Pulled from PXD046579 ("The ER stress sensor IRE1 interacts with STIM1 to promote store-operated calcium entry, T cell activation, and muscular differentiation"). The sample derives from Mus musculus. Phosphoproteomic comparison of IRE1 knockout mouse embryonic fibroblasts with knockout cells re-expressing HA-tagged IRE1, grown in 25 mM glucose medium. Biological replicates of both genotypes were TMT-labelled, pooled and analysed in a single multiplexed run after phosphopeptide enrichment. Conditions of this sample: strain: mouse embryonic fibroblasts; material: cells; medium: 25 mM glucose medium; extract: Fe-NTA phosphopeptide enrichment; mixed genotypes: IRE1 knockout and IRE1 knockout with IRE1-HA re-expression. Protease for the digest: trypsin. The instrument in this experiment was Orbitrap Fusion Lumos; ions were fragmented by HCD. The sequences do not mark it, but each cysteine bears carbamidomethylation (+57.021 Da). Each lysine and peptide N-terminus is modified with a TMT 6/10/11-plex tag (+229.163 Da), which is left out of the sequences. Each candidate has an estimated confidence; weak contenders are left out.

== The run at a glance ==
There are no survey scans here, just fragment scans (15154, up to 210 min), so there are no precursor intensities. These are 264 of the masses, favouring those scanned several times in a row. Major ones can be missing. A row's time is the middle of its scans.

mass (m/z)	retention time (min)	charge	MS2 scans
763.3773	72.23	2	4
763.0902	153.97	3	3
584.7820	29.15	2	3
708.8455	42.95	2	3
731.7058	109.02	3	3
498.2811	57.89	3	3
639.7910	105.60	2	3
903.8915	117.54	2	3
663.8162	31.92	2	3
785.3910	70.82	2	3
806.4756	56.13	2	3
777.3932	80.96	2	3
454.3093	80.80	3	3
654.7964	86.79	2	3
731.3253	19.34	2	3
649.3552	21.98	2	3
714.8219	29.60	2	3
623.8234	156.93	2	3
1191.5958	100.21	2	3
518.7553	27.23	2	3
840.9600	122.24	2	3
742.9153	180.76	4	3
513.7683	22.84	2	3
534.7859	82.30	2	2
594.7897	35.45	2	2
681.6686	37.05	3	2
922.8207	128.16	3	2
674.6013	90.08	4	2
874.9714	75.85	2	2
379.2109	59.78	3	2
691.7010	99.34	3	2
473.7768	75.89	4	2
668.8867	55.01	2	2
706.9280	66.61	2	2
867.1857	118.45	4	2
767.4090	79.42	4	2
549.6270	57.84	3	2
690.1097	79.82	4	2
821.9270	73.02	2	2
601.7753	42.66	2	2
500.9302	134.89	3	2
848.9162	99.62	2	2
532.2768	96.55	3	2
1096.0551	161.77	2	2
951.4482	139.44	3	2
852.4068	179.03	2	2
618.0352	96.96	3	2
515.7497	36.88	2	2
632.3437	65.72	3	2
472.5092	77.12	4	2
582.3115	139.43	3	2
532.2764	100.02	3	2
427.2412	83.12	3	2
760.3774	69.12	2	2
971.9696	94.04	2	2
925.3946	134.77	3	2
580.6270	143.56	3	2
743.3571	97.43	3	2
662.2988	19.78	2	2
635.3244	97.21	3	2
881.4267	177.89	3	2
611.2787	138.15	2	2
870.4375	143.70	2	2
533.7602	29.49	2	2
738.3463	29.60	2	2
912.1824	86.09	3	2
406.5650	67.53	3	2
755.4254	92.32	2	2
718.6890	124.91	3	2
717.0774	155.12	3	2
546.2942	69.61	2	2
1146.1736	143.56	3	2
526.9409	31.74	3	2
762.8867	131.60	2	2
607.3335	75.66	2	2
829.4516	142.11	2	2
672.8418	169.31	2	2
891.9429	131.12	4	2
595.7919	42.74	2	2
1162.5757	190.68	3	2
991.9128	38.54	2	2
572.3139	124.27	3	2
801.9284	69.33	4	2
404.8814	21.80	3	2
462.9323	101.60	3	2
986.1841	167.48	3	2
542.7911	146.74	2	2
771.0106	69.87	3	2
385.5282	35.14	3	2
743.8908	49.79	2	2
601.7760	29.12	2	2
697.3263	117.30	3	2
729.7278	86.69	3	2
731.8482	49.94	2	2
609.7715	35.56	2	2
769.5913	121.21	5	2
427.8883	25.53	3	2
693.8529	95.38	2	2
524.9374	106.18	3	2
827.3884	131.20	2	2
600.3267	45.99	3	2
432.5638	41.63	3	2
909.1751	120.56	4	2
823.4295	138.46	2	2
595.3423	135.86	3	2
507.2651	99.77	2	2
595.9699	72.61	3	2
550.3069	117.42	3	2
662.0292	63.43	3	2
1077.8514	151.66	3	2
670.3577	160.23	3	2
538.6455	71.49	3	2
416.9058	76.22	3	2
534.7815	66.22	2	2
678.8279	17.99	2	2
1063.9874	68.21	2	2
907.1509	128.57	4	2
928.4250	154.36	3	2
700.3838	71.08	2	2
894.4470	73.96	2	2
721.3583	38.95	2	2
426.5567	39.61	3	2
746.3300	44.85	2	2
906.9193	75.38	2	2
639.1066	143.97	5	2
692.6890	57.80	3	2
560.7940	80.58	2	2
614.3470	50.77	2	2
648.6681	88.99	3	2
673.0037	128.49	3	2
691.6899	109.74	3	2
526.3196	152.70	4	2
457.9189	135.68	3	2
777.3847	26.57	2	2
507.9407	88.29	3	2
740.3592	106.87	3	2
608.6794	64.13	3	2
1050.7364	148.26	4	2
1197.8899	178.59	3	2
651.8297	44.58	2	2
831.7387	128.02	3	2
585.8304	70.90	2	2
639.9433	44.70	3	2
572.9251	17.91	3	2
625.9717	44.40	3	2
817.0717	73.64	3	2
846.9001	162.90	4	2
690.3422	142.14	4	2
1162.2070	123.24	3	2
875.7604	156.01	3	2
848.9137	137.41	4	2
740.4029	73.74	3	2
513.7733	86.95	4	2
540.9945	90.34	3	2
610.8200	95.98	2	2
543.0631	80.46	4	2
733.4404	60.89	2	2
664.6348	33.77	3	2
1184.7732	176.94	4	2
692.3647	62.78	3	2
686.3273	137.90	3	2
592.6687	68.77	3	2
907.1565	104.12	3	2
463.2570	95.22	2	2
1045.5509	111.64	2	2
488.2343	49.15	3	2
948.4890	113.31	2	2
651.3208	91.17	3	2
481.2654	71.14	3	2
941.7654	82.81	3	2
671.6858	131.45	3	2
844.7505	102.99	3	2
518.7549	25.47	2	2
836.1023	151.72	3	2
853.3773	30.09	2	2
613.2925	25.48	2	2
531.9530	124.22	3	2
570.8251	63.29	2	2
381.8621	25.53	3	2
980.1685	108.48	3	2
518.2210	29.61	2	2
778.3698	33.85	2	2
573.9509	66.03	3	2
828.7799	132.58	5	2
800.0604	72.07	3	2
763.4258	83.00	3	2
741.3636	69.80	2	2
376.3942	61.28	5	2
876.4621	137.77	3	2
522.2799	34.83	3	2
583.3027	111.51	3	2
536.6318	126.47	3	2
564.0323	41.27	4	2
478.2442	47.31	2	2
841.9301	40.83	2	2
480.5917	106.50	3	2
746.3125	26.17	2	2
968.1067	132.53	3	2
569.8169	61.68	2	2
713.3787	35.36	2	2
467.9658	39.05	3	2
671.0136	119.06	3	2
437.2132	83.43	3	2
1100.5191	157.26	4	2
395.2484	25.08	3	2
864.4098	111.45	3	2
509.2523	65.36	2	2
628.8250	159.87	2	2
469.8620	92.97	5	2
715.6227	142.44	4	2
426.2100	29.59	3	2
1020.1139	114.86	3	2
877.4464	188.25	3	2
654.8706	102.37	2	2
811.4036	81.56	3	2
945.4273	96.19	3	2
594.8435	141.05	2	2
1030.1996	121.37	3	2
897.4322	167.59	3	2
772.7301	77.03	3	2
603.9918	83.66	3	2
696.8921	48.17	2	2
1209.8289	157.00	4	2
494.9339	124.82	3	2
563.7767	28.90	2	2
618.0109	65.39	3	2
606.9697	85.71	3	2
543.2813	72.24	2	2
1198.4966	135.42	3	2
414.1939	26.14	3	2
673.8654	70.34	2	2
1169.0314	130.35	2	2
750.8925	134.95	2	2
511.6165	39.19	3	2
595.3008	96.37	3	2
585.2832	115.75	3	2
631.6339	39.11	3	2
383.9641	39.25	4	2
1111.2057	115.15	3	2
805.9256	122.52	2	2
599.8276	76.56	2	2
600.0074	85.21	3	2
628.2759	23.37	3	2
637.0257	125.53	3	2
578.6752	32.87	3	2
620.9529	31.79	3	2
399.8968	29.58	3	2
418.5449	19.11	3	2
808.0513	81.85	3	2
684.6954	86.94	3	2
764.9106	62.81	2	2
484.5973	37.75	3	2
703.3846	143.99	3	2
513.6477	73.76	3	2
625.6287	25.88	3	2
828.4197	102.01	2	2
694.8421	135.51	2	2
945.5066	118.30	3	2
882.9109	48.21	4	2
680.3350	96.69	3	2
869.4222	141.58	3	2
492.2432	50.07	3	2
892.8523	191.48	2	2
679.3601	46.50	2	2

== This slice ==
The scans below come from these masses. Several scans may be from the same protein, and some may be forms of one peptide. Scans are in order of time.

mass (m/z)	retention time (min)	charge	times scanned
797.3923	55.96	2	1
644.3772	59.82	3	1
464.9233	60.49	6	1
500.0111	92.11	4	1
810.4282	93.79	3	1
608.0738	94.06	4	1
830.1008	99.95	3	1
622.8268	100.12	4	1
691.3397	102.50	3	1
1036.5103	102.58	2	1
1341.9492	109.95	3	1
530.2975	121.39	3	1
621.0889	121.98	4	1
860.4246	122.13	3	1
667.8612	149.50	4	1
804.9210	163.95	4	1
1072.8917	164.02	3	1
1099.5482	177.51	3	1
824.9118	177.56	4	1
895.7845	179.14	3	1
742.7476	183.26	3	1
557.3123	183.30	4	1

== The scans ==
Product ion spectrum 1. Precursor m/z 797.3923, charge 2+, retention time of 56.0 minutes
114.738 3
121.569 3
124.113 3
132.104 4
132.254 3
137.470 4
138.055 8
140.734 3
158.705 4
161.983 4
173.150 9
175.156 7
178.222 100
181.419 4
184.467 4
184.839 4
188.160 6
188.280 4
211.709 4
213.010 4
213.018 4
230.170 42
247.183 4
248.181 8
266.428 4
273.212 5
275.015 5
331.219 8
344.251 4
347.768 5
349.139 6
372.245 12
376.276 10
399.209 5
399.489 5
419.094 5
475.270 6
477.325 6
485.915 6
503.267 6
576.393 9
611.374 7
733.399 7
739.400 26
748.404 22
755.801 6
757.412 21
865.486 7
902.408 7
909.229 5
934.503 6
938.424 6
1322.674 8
Proposed peptide: TSGSS(ph)SSDVTK
Confidence: 70%
Next best: TSGS(ph)SSSDVTK, probability 15%
The peaks do not settle the modification site.
Protein: Cytospin-B (Specc1, Q5SXY1)
Fragment annotation for the first candidate:
intact tag 230.17
b1 331.22
y1 376.28
b3 475.27
y2 477.33
y3 576.39
precursor-H3PO4++ 748.40
y6 865.49
y7-H3PO4 934.50

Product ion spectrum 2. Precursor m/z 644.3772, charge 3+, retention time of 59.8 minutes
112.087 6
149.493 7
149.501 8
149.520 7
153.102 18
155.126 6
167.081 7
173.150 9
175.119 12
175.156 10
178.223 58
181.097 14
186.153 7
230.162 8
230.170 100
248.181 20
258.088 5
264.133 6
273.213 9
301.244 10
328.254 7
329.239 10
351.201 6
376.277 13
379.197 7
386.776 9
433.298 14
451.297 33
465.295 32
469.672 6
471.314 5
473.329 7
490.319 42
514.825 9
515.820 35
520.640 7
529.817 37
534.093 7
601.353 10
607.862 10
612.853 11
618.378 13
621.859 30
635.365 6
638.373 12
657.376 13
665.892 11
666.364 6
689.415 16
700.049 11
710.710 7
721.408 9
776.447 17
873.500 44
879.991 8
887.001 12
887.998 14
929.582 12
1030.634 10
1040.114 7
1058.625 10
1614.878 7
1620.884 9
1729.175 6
Proposed peptide: VKNEEPSAQGGK
Confidence: 99%
Protein: Cytospin-B (Specc1, Q5SXY1)
Fragment annotation:
intact tag 230.17
a1 301.24
b1 329.24
y1 376.28
y2 433.30
b4++ 465.30
y3 490.32
b5++ 529.82
y4-NH3 601.35
b7-H2O++ 612.85
y4 618.38
b7++ 621.86
precursor-H2O+++ 638.37
b8++ 657.38
y5 689.42
b9++ 721.41
y6 776.45
y7 873.50
b4 929.58
a5 1030.63
b5 1058.63

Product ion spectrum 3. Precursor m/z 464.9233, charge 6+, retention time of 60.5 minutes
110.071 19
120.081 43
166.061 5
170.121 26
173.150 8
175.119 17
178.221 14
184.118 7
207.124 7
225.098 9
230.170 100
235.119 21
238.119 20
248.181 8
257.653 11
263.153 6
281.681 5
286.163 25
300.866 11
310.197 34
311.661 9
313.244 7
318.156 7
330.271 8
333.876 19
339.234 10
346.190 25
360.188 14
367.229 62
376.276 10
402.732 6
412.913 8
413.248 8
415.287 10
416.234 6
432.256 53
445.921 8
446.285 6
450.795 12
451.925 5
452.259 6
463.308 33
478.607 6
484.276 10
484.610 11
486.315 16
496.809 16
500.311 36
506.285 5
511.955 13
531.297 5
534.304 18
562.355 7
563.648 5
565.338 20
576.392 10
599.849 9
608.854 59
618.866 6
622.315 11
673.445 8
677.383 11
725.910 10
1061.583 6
Proposed peptide: HFGKAPGT(ph)PHSHTKPYVR
Confidence: 99%
Protein: Large ribosomal subunit protein eL18 (Rpl18, P35980)
Fragment annotation:
imm H 110.07
imm F 120.08
y1 175.12
b1++ 184.12
internal PH-CO 207.12
internal HS 225.10
intact tag 230.17
internal PH 235.12
b2++ 257.65
b3++ 286.16
b4+++ 310.20
b5+++ 333.88
a1 339.23
b1 367.23
internal GK 415.29
y5++ 446.29
y9+++ 451.93
y9+++ iso1 452.26
y10+++ 484.28
y10+++ iso1 484.61
y6++ 496.81
b5++ 500.31
y4 534.30
internal FGK 562.36
y7++ 565.34
y8-H2O++ 599.85
y8++ 608.85
b8-H3PO4++ 618.87
y9++ 677.38
y10++ 725.91

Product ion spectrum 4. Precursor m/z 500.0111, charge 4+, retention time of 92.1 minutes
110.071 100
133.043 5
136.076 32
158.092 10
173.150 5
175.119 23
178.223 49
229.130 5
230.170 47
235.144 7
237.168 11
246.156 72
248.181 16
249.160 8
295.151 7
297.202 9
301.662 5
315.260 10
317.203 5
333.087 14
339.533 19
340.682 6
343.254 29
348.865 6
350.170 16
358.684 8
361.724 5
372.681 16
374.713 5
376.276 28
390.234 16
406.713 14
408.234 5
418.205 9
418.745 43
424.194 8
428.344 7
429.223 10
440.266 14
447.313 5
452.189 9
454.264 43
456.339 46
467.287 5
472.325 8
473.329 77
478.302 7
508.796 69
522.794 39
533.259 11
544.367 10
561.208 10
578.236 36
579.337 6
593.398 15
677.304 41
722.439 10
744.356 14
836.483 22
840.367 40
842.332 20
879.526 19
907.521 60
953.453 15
Proposed peptide: LIHEGGAHIYVCGDAR
Confidence: 99%
Protein: NADPH--cytochrome P450 reductase (Por, P37040)
Fragment annotation:
imm H 110.07
imm C(cam) 133.04
imm Y 136.08
y1-NH3 158.09
y1 175.12
y2-NH3 229.13
intact tag 230.17
y2 246.16
b3++ 297.20
a1 315.26
internal CGD 333.09
b1 343.25
b8+++ 348.87
b4++ 361.72
b5++ 390.23
y4 418.21
b6++ 418.75
a2 428.34
b7++ 454.26
b2 456.34
b8++ 522.79
y5-NH3 561.21
y5 578.24
b9++ 579.34
b3 593.40
y6 677.30
b4 722.44
b6 836.48
y7 840.37
a7 879.53
b7 907.52
y8 953.45

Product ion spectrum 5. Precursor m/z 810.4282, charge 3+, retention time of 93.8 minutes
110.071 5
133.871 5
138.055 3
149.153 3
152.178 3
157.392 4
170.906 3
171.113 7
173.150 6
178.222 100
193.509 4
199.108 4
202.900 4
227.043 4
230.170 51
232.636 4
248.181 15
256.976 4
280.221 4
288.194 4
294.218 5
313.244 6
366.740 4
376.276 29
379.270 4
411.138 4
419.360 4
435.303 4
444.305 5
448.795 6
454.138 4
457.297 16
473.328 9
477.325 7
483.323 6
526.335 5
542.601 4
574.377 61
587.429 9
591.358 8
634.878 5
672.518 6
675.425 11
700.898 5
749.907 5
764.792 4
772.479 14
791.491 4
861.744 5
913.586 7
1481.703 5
Proposed peptide: KLGSS(ph)PTSSCNPTPTK
Confidence: 85%
Next best: KLGS(ph)SPTSSCNPTPTK, probability 10%
The peaks do not settle the modification site.
Protein: Cytospin-B (Specc1, Q5SXY1)
Fragment annotation for the first candidate:
intact tag 230.17
b1++ 294.22
y1 376.28
b3++ 379.27
b5-H3PO4++ 457.30
y2 477.33
y3 574.38
b1 587.43
a2 672.52
y4 675.43
y5 772.48
b5-H3PO4 913.59

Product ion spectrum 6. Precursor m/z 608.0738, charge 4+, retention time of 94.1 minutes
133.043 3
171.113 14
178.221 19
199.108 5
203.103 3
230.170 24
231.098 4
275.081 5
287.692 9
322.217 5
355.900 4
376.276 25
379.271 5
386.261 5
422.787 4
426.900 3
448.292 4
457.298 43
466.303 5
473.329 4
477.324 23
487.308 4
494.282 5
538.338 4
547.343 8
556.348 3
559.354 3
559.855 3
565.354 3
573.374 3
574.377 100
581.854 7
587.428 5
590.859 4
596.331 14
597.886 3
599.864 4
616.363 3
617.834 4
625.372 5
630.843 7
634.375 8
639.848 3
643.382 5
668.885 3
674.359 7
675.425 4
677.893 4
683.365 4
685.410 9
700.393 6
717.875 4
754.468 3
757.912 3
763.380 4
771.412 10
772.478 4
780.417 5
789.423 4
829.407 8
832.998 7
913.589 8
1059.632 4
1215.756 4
Same neutral mass as scan 5, in a different charge state and at about the same time. The peaks in common include scan 5's b1, b3++, y1, y2, y3, y4 and y5.
Proposed peptide: KLGSS(ph)PTSSCNPTPTK
Confidence: 85%
Next best: KLGSSPTS(ph)SCNPTPTK, probability 5%
The peaks do not settle the modification site.
Protein: Cytospin-B (Specc1, Q5SXY1)
Fragment annotation for the first candidate:
imm C(cam) 133.04
internal LG 171.11
internal PT 199.11
intact tag 230.17
internal CN 275.08
y3++ 287.69
y1 376.28
b3++ 379.27
b4++ 422.79
b5-H3PO4++ 457.30
y2 477.32
b7-H3PO4++ 556.35
y3 574.38
b1 587.43
b7-H2O++ 596.33
b8-H3PO4++ 599.86
b8-H2O++ 639.85
b9-H3PO4++ 643.38
y4 675.43
b9-H2O++ 683.37
y5-H2O 754.47
b10-H2O++ 763.38
y5 772.48
b11-H3PO4++ 780.42
b11++ 829.41
b5-H3PO4 913.59

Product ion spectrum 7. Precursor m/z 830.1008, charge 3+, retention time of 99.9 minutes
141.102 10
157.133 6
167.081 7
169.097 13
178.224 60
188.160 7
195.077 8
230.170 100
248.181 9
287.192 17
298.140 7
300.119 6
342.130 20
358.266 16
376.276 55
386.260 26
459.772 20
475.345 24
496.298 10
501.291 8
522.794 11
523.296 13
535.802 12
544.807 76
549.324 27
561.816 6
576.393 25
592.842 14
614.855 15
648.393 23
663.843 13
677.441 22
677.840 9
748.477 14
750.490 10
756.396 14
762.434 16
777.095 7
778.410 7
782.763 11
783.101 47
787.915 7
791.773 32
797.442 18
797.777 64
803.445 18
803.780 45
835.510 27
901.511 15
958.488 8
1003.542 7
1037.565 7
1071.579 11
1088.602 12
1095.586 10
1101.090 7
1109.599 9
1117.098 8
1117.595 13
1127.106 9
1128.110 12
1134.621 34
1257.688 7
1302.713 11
Proposed peptide: GVYVNRTS(ph)PAPSDSATTVK
Confidence: 60%
Next best: GVYVNRT(ph)SPAPSDSATTVK, probability 40%
The peaks do not settle the modification site.
Protein: Cytospin-B (Specc1, Q5SXY1)
Fragment annotation for the first candidate:
internal PA-CO 141.10
internal PA 169.10
intact tag 230.17
b1 287.19
internal PSD 300.12
a2 358.27
y1 376.28
b2 386.26
b6++ 459.77
y2 475.35
b7-H2O++ 501.29
b8-H3PO4++ 544.81
b3 549.32
y3 576.39
b4 648.39
y4 677.44
b10++ 677.84
y5 748.48
b5 762.43
b13-H3PO4++ 778.41
precursor-H3PO4+++ 797.44
y6 835.51
b6-NH3 901.51
b17-H3PO4++ 958.49
y8 1037.57
b8-H3PO4 1088.60
y9-NH3 1117.60
y9 1134.62
y11 1302.71

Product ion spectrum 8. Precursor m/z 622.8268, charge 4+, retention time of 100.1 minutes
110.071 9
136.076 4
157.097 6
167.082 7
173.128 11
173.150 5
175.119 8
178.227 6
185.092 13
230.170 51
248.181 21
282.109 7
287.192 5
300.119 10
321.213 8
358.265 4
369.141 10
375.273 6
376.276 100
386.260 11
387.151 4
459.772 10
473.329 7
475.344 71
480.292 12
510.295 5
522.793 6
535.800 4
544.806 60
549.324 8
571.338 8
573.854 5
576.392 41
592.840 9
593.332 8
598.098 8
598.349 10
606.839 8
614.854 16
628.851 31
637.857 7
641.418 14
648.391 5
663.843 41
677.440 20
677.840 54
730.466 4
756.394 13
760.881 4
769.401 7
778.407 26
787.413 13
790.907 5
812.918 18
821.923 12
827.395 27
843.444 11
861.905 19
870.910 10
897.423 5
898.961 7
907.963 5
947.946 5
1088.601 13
Proposed peptide: GVYVNRTS(ph)PAPSDSATTVK
Confidence: 95%
Protein: Cytospin-B (Specc1, Q5SXY1)
Fragment annotation:
imm Y 136.08
internal PS-CO 157.10
internal PS-H2O 167.08
internal PS 185.09
intact tag 230.17
internal PSD-H2O 282.11
b1 287.19
internal PSD 300.12
a2 358.27
y1 376.28
b2 386.26
internal PSDS 387.15
b6++ 459.77
y2 475.34
b7++ 510.30
b8-H3PO4++ 544.81
b3 549.32
y3 576.39
b9-H3PO4++ 593.33
b10-H3PO4++ 628.85
b4 648.39
y4 677.44
b10++ 677.84
y5-H2O 730.47
b12-H2O++ 760.88
b13-H3PO4++ 778.41
b14-H3PO4++ 821.92
b13++ 827.40
b14-H2O++ 861.91
b14++ 870.91
b15-H2O++ 897.42
b16-H3PO4++ 907.96
b16-H2O++ 947.95
b8-H3PO4 1088.60

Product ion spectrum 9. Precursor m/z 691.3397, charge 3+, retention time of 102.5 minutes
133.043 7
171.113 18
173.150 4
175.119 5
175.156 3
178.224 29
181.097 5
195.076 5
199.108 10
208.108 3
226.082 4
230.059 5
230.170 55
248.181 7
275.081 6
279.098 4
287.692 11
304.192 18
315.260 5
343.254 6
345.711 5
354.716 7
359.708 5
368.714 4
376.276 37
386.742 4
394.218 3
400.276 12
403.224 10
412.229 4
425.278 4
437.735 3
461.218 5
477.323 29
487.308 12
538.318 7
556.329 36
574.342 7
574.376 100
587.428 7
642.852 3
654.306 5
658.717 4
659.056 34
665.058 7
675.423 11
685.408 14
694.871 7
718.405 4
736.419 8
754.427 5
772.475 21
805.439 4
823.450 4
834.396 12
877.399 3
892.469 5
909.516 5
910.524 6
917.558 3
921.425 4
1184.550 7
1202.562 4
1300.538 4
Against scan 5, this peptide measures about 357.27 Da lighter. Shared peaks include scan 5's y1, y2, y3, y4 and y5.
Proposed peptide: LGSS(ph)PTSSCNPTPTK
Confidence: 95%
Protein: Cytospin-B (Specc1, Q5SXY1)
Fragment annotation:
imm C(cam) 133.04
internal PT-CO 171.11
internal PT-H2O 181.10
internal PT 199.11
intact tag 230.17
internal CN 275.08
y3++ 287.69
a1 315.26
b1 343.25
y1 376.28
y5++ 386.74
b2 400.28
y2 477.32
b3 487.31
b4-H3PO4 556.33
y3 574.38
b4 654.31
y4 675.42
b6-H3PO4 754.43
y5 772.48
b6-H2O 834.40
b7-H2O 921.43
b10-H3PO4 1202.56
b10 1300.54

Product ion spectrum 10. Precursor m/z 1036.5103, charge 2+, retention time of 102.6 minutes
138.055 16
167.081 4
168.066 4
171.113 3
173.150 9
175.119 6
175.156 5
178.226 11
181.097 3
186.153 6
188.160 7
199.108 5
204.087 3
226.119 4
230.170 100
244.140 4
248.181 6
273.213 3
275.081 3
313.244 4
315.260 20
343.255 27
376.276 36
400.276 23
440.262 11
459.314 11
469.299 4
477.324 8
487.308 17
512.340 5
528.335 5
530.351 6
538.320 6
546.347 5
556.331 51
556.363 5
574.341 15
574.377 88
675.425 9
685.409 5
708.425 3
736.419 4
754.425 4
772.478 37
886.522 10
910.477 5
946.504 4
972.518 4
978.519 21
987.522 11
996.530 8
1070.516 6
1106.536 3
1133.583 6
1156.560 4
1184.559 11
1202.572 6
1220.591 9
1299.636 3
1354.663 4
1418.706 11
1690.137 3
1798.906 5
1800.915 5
Proposed peptide: LGSSPTS(ph)SCNPTPTK
Confidence: 40%
Next best: LGSS(ph)PTSSCNPTPTK, probability 30%; LGSSPT(ph)SSCNPTPTK, probability 30%
The peaks do not settle the modification site.
Protein: Cytospin-B (Specc1, Q5SXY1)
Fragment annotation for the first candidate:
internal PT-CO 171.11
internal PT-H2O 181.10
internal PT 199.11
intact tag 230.17
internal CN 275.08
a1 315.26
b1 343.26
y1 376.28
b2 400.28
a3 459.31
b3-H2O 469.30
y2 477.32
b3 487.31
a4 546.35
b4-H2O 556.33
y3-H2O 556.36
b4 574.34
y3 574.38
y4 675.43
b6-H2O 754.43
y5 772.48
y6 886.52
precursor-H3PO4++ 987.52
y8 1133.58
b10-H3PO4 1202.57

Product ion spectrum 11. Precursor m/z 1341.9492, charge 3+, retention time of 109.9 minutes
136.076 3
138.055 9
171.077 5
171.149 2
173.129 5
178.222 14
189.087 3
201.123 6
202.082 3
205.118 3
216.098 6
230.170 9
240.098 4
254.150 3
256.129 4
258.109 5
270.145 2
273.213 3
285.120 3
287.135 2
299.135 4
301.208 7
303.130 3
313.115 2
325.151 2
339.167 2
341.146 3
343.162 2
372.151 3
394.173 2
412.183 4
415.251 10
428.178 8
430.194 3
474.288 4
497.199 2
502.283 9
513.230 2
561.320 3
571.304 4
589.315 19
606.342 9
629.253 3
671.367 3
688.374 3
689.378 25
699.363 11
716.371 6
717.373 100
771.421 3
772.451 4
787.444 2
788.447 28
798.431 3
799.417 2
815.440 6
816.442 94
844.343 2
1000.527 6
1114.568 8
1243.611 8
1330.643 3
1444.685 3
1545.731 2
Proposed peptide: ANSSQVPSNESNTNSEGNYTNASTNSTSVTSSTATVVS
Confidence: 90%
Protein: Recombining binding protein suppressor of hairless (Rbpj, P31266)
Fragment annotation:
imm Y 136.08
internal ST-H2O 171.08
internal VT-CO 173.13
internal ST 189.09
internal VT 201.12
internal NS 202.08
y2 205.12
internal SQ 216.10
intact tag 230.17
a1 273.21
internal SSQ-H2O 285.12
internal TNA 287.14
internal PSN 299.14
b1 301.21
internal SSQ 303.13
b2 415.25
internal PSNE 428.18
a3 474.29
b3 502.28
a4 561.32
b4-H2O 571.30
b4 589.32
internal PSNESN 629.25
a5 689.38
b5-H2O 699.36
b5 717.37
a6 788.45
b6-H2O 798.43
b6-NH3 799.42
b6 816.44
b8 1000.53
b9 1114.57
b10 1243.61
b11 1330.64
b12 1444.69
b13 1545.73

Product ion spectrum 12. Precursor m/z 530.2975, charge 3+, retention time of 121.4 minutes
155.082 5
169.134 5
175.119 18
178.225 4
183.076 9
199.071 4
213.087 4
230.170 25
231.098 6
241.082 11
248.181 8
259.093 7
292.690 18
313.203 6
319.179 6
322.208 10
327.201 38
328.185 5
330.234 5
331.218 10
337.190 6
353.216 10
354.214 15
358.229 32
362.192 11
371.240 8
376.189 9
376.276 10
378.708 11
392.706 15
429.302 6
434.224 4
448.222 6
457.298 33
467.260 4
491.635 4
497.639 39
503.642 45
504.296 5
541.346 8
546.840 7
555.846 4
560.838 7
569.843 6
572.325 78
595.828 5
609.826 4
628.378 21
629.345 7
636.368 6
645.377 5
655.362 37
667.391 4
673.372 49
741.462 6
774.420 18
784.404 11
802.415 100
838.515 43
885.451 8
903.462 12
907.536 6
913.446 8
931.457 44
Proposed peptide: TPRS(ph)PLSGIPVR
Confidence: 99%
Protein: Cytospin-B (Specc1, Q5SXY1)
Fragment annotation:
y1 175.12
intact tag 230.17
b3++ 292.69
b4-H3PO4++ 327.20
b1 331.22
y3-NH3 354.21
y3 371.24
b4++ 376.19
precursor-H3PO4+++ 497.64
b8-H3PO4++ 504.30
y5 541.35
b9-H3PO4++ 560.84
b9++ 609.83
y6 628.38
y7 741.46
y8 838.52
y9-H3PO4 907.54

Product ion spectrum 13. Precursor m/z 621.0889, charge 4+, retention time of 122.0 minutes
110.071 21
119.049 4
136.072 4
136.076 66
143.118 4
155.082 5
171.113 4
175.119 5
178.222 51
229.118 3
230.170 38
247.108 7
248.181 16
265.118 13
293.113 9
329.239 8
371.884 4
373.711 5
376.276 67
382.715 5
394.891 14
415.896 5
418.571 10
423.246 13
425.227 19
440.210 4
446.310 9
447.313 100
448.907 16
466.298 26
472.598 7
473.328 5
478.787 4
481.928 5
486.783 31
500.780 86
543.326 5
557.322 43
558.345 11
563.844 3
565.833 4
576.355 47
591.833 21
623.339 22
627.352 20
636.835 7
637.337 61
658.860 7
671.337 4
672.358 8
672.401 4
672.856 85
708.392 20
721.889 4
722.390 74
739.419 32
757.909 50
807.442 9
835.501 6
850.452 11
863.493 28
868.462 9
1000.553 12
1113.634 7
Proposed peptide: VHPNSVHICAVAVEYEAK
Confidence: 99%
Protein: NADPH--cytochrome P450 reductase (Por, P37040)
Fragment annotation:
imm H 110.07
imm Y 136.08
internal AV-CO 143.12
internal AV 171.11
internal VE 229.12
intact tag 230.17
internal EY-CO 265.12
internal EY 293.11
b1 329.24
b8+++ 371.88
b5-H2O++ 373.71
y1 376.28
b5++ 382.72
b6-H2O++ 423.25
b9+++ 425.23
y2 447.31
b10+++ 448.91
b2 466.30
b11+++ 481.93
b7++ 500.78
b8++ 557.32
y3-H2O 558.35
y3 576.36
b9++ 637.34
b10++ 672.86
b11++ 722.39
y4 739.42
b12++ 757.91
b13++ 807.44
a6 835.50
y5-H2O 850.45
b6 863.49
y5 868.46
b7 1000.55
b8 1113.63

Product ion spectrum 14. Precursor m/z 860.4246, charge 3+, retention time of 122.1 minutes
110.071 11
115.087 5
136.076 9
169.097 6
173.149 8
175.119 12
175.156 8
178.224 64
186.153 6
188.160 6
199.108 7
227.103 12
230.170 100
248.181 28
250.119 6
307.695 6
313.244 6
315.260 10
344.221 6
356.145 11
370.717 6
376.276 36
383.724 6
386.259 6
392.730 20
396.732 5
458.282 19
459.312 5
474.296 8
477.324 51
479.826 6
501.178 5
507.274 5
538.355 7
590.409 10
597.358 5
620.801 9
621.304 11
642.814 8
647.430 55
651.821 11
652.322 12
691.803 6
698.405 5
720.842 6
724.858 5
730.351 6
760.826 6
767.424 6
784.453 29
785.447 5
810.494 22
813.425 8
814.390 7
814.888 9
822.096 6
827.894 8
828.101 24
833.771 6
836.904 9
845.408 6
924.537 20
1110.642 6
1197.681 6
Proposed peptide: LDRTS(ph)PCQDSSVNYGITK
Confidence: 95%
Protein: ALX homeobox protein 1 (Alx1, Q8C8B0)
Fragment annotation:
imm Y 136.08
intact tag 230.17
b3++ 307.70
a1 315.26
y1 376.28
b5-H3PO4++ 392.73
b2 458.28
y2-H2O 459.31
y2 477.32
internal PCQD 501.18
y3 590.41
b3-NH3 597.36
b9-H3PO4++ 642.81
y4 647.43
b9++ 691.80
b4-NH3 698.41
b5-H3PO4 784.45
y5 810.49
y6 924.54
y8 1110.64

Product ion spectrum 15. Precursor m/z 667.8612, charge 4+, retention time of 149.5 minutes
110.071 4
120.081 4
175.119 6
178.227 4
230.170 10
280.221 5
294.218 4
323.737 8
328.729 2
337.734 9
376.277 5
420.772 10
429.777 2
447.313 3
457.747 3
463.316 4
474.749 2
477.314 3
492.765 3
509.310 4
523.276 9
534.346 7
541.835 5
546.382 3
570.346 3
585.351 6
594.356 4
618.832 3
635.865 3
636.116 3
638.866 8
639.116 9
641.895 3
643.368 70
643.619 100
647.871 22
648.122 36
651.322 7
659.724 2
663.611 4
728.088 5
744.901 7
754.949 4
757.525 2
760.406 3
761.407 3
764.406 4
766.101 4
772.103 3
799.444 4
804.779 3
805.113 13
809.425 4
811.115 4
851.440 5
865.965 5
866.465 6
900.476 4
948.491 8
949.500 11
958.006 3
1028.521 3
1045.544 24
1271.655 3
Proposed peptide: KS(ph)PSLESLSRPPSLGFGNTR
Confidence: 75%
Next best: KSPS(ph)LESLSRPPSLGFGNTR, probability 25%
The peaks do not settle the modification site.
Protein: Cytospin-B (Specc1, Q5SXY1)
Fragment annotation for the first candidate:
imm F 120.08
y1 175.12
intact tag 230.17
b1++ 294.22
b2-H3PO4++ 328.73
b4-H3PO4++ 420.77
y9++ 474.75
b5-H3PO4++ 477.31
y10++ 523.28
b6-H3PO4++ 541.84
b7-H3PO4++ 585.35
b8-H3PO4++ 641.90
precursor-H3PO4++++ 643.37
precursor-H3PO4++++ iso1 643.62
y6 651.32
precursor-NH3++++ 663.61
y14++ 744.90
b17+++ 760.41
y7 764.41
y15++ 809.43
y8 851.44
y16++ 865.97
y16++ iso1 866.47
y17-H2O++ 900.48
y9 948.49
y18-NH3++ 949.50
y18++ 958.01
y10-NH3 1028.52
y10 1045.54
y12-NH3 1271.66

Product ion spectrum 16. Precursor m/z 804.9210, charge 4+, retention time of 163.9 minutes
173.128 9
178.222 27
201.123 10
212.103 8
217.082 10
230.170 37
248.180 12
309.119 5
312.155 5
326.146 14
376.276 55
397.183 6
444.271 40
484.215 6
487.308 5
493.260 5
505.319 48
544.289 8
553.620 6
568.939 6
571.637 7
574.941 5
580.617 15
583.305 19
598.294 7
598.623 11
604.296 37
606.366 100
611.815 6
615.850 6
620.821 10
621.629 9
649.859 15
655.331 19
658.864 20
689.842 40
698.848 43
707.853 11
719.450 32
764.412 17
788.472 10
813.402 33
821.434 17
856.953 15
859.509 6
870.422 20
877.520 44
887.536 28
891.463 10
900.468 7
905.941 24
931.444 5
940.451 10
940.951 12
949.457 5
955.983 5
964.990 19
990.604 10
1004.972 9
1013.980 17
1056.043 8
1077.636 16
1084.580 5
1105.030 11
Proposed peptide: SSKGS(ph)PTGSSPNNASELSLASLTEK
Confidence: 65%
Next best: S(ph)SKGSPTGSSPNNASELSLASLTEK, probability 20%; SS(ph)KGSPTGSSPNNASELSLASLTEK, probability 15%
The peaks do not settle the modification site.
Protein: Cytospin-B (Specc1, Q5SXY1)
Fragment annotation for the first candidate:
internal LS-CO 173.13
internal LS 201.12
internal PN 212.10
internal SE 217.08
intact tag 230.17
internal PNN 326.15
y1 376.28
internal PNNA 397.18
b5-H3PO4++ 444.27
internal PNNAS 484.22
y2-H2O 487.31
b5++ 493.26
y2 505.32
b7-H2O++ 583.31
y3 606.37
b8-H2O++ 611.82
b8++ 620.82
b9-H2O++ 655.33
b10-H3PO4++ 658.86
b10-H2O++ 698.85
b10++ 707.85
y4 719.45
b12-H3PO4++ 764.41
y5-H2O 788.47
b12++ 813.40
b13-H3PO4++ 821.43
b14-H3PO4++ 856.95
y6-H2O 859.51
b13++ 870.42
y6 877.52
b5-H3PO4 887.54
b15-H3PO4++ 900.47
b14++ 905.94
b15-H2O++ 940.45
b15-NH3++ 940.95
b15++ 949.46
b16-H3PO4++ 964.99
y7 990.60
b16-H2O++ 1004.97
b16++ 1013.98
y8 1077.64
b18-H2O++ 1105.03

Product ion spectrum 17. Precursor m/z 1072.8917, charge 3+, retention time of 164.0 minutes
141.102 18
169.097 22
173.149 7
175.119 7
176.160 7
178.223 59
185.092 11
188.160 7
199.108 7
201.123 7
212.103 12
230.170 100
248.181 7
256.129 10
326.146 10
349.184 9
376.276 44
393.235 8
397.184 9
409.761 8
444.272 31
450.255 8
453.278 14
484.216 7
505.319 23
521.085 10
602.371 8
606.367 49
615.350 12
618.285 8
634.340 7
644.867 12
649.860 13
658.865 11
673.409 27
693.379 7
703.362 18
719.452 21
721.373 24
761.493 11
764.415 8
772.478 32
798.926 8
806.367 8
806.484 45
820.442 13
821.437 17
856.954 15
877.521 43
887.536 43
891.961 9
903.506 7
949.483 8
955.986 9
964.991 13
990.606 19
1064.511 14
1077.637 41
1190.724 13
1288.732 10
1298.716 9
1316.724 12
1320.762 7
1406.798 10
Proposed peptide: SSKGS(ph)PTGSSPNNASELSLASLTEK
Confidence: 80%
Next best: SSKGSPTGS(ph)SPNNASELSLASLTEK, probability 10%; SSKGSPT(ph)GSSPNNASELSLASLTEK, probability 5%
The peaks do not settle the modification site.
Protein: Cytospin-B (Specc1, Q5SXY1)
Fragment annotation for the first candidate:
internal SP 185.09
internal PT 199.11
internal LS 201.12
internal PN 212.10
intact tag 230.17
internal PTG 256.13
internal PNN 326.15
y1 376.28
internal PNNA 397.18
b4++ 409.76
b5-H3PO4++ 444.27
internal PNNAS 484.22
y2 505.32
y3 606.37
b9-H3PO4++ 615.35
b10-H3PO4++ 658.87
y4 719.45
b3 761.49
b12-H3PO4++ 764.42
y5 806.48
b13-H3PO4++ 821.44
b14-H3PO4++ 856.95
y6 877.52
b5-H3PO4 887.54
b16-H3PO4++ 964.99
y7 990.61
y8 1077.64
y9 1190.72
b10-H3PO4 1316.72
y11 1406.80

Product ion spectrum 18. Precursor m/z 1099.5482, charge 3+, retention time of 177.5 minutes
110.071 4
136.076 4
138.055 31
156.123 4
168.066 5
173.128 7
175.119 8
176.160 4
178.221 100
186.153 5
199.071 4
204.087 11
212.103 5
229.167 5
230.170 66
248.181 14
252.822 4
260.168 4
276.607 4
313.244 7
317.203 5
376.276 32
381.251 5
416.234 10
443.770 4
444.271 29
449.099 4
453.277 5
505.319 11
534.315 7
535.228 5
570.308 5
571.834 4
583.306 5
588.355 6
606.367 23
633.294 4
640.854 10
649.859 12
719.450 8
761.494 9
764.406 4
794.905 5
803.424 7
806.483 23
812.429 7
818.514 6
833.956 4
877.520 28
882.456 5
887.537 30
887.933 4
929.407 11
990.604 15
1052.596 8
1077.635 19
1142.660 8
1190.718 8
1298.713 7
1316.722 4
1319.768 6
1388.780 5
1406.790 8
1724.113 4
Proposed peptide: SSKGS(ph)PTGSSPNNAS(ph)ELSLASLTEK
Confidence: 75%
Next best: SSKGS(ph)PTGSS(ph)PNNASELSLASLTEK, probability 15%
The peaks do not settle the modification site.
Protein: Cytospin-B (Specc1, Q5SXY1)
Fragment annotation for the first candidate:
internal PN 212.10
intact tag 230.17
b1 317.20
y1 376.28
b3++ 381.25
b5-H3PO4++ 444.27
y2 505.32
b8-H3PO4++ 571.83
b7-H2O++ 583.31
y3-H2O 588.36
y3 606.37
y4 719.45
b3 761.49
b12-H3PO4++ 764.41
y5 806.48
b4 818.51
y6 877.52
b5-H3PO4 887.54
y7 990.60
y8 1077.64
b8-H3PO4 1142.66
y9 1190.72
b10-H3PO4 1316.72
y10 1319.77
y11-H3PO4 1388.78

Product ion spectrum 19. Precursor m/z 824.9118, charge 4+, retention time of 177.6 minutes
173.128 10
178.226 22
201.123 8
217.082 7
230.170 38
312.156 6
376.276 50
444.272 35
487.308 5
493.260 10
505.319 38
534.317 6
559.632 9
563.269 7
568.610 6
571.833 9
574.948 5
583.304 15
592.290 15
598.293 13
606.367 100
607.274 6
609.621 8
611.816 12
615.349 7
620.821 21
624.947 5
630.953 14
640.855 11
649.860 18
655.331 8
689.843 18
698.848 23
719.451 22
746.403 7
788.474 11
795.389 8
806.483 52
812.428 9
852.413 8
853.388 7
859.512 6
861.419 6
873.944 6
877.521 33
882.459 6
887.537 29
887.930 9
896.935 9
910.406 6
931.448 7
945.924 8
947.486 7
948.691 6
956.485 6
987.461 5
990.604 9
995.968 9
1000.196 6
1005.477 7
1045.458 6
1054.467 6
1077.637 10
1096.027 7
Proposed peptide: SSKGS(ph)PTGSS(ph)PNNASELSLASLTEK
Confidence: 50%
Next best: S(ph)SKGSPTGSS(ph)PNNASELSLASLTEK, probability 15%; SS(ph)KGSPTGSS(ph)PNNASELSLASLTEK, probability 10%; SSKGS(ph)PTGS(ph)SPNNASELSLASLTEK, probability 10%
The peaks do not settle the modification site.
Protein: Cytospin-B (Specc1, Q5SXY1)
Fragment annotation for the first candidate:
internal LS-CO 173.13
internal LS 201.12
internal SE 217.08
intact tag 230.17
y1 376.28
b5-H3PO4++ 444.27
y2-H2O 487.31
b5++ 493.26
y2 505.32
b8-H3PO4++ 571.83
b7-H2O++ 583.30
y3 606.37
b8-H2O++ 611.82
b9-H3PO4++ 615.35
b8++ 620.82
b9-H2O++ 655.33
b10-H3PO4++ 698.85
y4 719.45
y5-H2O 788.47
y5 806.48
b12++ 853.39
y6-H2O 859.51
b13-H3PO4++ 861.42
y6 877.52
b5-H3PO4 887.54
b14-H3PO4++ 896.94
b13++ 910.41
b14++ 945.92
y7 990.60
b16-NH3++ 1045.46
y8 1077.64

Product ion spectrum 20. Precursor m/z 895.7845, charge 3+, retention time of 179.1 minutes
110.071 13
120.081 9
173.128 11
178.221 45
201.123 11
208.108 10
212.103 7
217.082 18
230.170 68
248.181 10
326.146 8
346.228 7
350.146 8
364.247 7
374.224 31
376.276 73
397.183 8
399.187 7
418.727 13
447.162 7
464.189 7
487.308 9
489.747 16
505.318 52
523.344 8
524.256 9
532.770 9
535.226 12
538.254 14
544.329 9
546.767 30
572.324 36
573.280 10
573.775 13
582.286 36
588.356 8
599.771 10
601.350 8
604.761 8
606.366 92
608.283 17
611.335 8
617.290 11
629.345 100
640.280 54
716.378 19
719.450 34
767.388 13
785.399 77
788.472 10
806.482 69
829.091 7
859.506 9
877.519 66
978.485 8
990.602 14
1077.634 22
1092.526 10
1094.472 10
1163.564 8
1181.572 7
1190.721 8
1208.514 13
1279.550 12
Proposed peptide: GSPTGSS(ph)PNNASELSLASLTEK
Confidence: 98%
Protein: Cytospin-B (Specc1, Q5SXY1)
Fragment annotation:
internal LS-CO 173.13
internal LS 201.12
internal PN 212.10
internal SE 217.08
intact tag 230.17
internal PNN 326.15
a2 346.23
b2 374.22
y1 376.28
internal PNNA 397.18
y2-H2O 487.31
y2 505.32
a4 544.33
b4 572.32
y3-H2O 588.36
a5 601.35
y3 606.37
b5-H2O 611.34
b5 629.35
b6 716.38
y4 719.45
b7-H3PO4 785.40
y5-H2O 788.47
y5 806.48
y6-H2O 859.51
y6 877.52
y7 990.60
y8 1077.63
b9 1094.47
b11-H3PO4 1181.57
y9 1190.72
b10 1208.51
b11 1279.55

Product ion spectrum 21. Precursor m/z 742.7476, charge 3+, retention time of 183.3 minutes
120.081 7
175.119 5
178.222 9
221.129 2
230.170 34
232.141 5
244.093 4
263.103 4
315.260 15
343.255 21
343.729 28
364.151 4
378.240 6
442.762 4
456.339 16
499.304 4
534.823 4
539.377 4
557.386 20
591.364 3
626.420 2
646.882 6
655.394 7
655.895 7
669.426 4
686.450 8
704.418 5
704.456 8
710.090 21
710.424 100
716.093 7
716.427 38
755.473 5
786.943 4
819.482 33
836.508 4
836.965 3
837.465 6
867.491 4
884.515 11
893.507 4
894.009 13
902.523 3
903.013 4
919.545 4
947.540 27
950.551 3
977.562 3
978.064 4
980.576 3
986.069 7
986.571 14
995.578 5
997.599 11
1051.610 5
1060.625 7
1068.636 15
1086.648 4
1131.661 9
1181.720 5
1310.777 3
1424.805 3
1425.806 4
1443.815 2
Proposed peptide: ILTFDQLALES(ph)PKGR
Confidence: 99%
Protein: Large ribosomal subunit protein eL18 (Rpl18, P35980)
Fragment annotation:
imm F 120.08
y1 175.12
intact tag 230.17
y2 232.14
internal DQ 244.09
internal FD 263.10
a1 315.26
b1 343.26
y4++ 343.73
internal TFD 364.15
y5-H3PO4++ 378.24
y6-H3PO4++ 442.76
b2 456.34
y7-H3PO4++ 499.30
y8-H3PO4++ 534.82
b3-H2O 539.38
b3 557.39
y9-H3PO4++ 591.36
y10-H3PO4++ 655.39
y10-H3PO4++ iso1 655.90
y4-NH3 669.43
y4 686.45
b4 704.46
precursor-H3PO4+++ 710.09
y5-H3PO4 755.47
b5 819.48
y13-H3PO4++ 836.97
y13-H3PO4++ iso1 837.47
y6-H3PO4 884.52
y14-H3PO4++ 893.51
a6 919.55
b6 947.54
y7-H3PO4 997.60
b7 1060.63
y8-H3PO4 1068.64
b8 1131.66
y9-H3PO4 1181.72
y11-H3PO4 1424.81
y11-H3PO4 iso1 1425.81

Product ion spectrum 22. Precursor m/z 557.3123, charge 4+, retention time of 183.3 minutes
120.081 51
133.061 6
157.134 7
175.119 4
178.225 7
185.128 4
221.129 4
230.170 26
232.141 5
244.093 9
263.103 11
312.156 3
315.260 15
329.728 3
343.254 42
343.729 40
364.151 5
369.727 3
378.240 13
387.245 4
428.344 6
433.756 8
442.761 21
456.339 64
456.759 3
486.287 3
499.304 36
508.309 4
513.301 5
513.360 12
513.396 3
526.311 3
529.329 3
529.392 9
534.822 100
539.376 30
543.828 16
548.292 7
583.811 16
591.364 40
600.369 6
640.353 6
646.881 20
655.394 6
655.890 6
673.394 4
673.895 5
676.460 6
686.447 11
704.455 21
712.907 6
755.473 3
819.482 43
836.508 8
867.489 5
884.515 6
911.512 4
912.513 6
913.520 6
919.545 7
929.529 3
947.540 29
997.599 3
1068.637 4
The same neutral mass as scan 21, at another charge and at about the same time. Recurring here: that scan's b2, b4, b5, b6, y1, y2, y4 and y4++.
Proposed peptide: ILTFDQLALES(ph)PKGR
Confidence: 99%
Protein: Large ribosomal subunit protein eL18 (Rpl18, P35980)
Fragment annotation:
imm F 120.08
internal LA-CO 157.13
y1 175.12
internal LA 185.13
intact tag 230.17
y2 232.14
internal DQ 244.09
internal FD 263.10
a1 315.26
b1 343.25
y4++ 343.73
internal TFD 364.15
y5-H3PO4++ 378.24
a2 428.34
y6-H3PO4++ 442.76
b2 456.34
y7-H3PO4++ 499.30
a3 529.39
y8-H3PO4++ 534.82
b3-H2O 539.38
y7++ 548.29
y8++ 583.81
y9-H3PO4++ 591.36
y9++ 640.35
y10-H3PO4++ 655.39
y10-H3PO4++ iso1 655.89
a4 676.46
y4 686.45
b4 704.46
y11-H3PO4++ 712.91
y5-H3PO4 755.47
b5 819.48
y6-H3PO4 884.52
a6 919.55
b6-H2O 929.53
b6 947.54
y7-H3PO4 997.60
y8-H3PO4 1068.64

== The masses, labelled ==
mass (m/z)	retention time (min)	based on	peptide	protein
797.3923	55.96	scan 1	TSGSS(ph)SSDVTK (site uncertain)	Specc1
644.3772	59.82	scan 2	VKNEEPSAQGGK	Specc1
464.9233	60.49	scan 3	HFGKAPGT(ph)PHSHTKPYVR	Rpl18
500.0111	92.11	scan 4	LIHEGGAHIYVCGDAR	Por
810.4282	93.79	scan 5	KLGSS(ph)PTSSCNPTPTK (site uncertain)	Specc1
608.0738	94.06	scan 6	KLGSS(ph)PTSSCNPTPTK (site uncertain)	Specc1
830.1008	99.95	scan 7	GVYVNRTS(ph)PAPSDSATTVK (site uncertain)	Specc1
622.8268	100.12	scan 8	GVYVNRTS(ph)PAPSDSATTVK	Specc1
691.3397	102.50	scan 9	LGSS(ph)PTSSCNPTPTK	Specc1
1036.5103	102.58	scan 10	LGSSPTS(ph)SCNPTPTK (site uncertain)	Specc1
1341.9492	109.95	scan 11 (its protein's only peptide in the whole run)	ANSSQVPSNESNTNSEGNYTNASTNSTSVTSSTATVVS	Rbpj (rests on one peptide)
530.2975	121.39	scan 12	TPRS(ph)PLSGIPVR	Specc1
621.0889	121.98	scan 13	VHPNSVHICAVAVEYEAK	Por
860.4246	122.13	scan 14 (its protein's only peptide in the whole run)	LDRTS(ph)PCQDSSVNYGITK	Alx1 (rests on one peptide)
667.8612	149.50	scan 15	KS(ph)PSLESLSRPPSLGFGNTR (site uncertain)	Specc1
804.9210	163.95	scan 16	SSKGS(ph)PTGSSPNNASELSLASLTEK (site uncertain)	Specc1
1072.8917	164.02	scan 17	SSKGS(ph)PTGSSPNNASELSLASLTEK (site uncertain)	Specc1
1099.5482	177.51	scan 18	SSKGS(ph)PTGSSPNNAS(ph)ELSLASLTEK (site uncertain)	Specc1
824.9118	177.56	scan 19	SSKGS(ph)PTGSS(ph)PNNASELSLASLTEK (site uncertain)	Specc1
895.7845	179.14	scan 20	GSPTGSS(ph)PNNASELSLASLTEK	Specc1
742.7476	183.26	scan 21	ILTFDQLALES(ph)PKGR	Rpl18
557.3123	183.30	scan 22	ILTFDQLALES(ph)PKGR	Rpl18

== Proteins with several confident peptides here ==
- Scans 1, 2, 5, 6, 7, 8, 9, 10, 12, 15, 16, 17, 18, 19 and 20: 9 peptides of Cytospin-B (Specc1, Q5SXY1). These scans cover residues 129-144, 310-320, 351-375, 450-461, 803-821, 844-855 and 911-930 of its 1067 residues.
- Scans 3, 21 and 22: 2 peptides of Large ribosomal subunit protein eL18 (Rpl18, P35980). These scans cover residues 120-134 and 151-168 of its 188 residues.
- Scans 4 and 13: 2 peptides of NADPH--cytochrome P450 reductase (Por, P37040). These scans cover residues 464-481 and 619-634 of its 678 residues.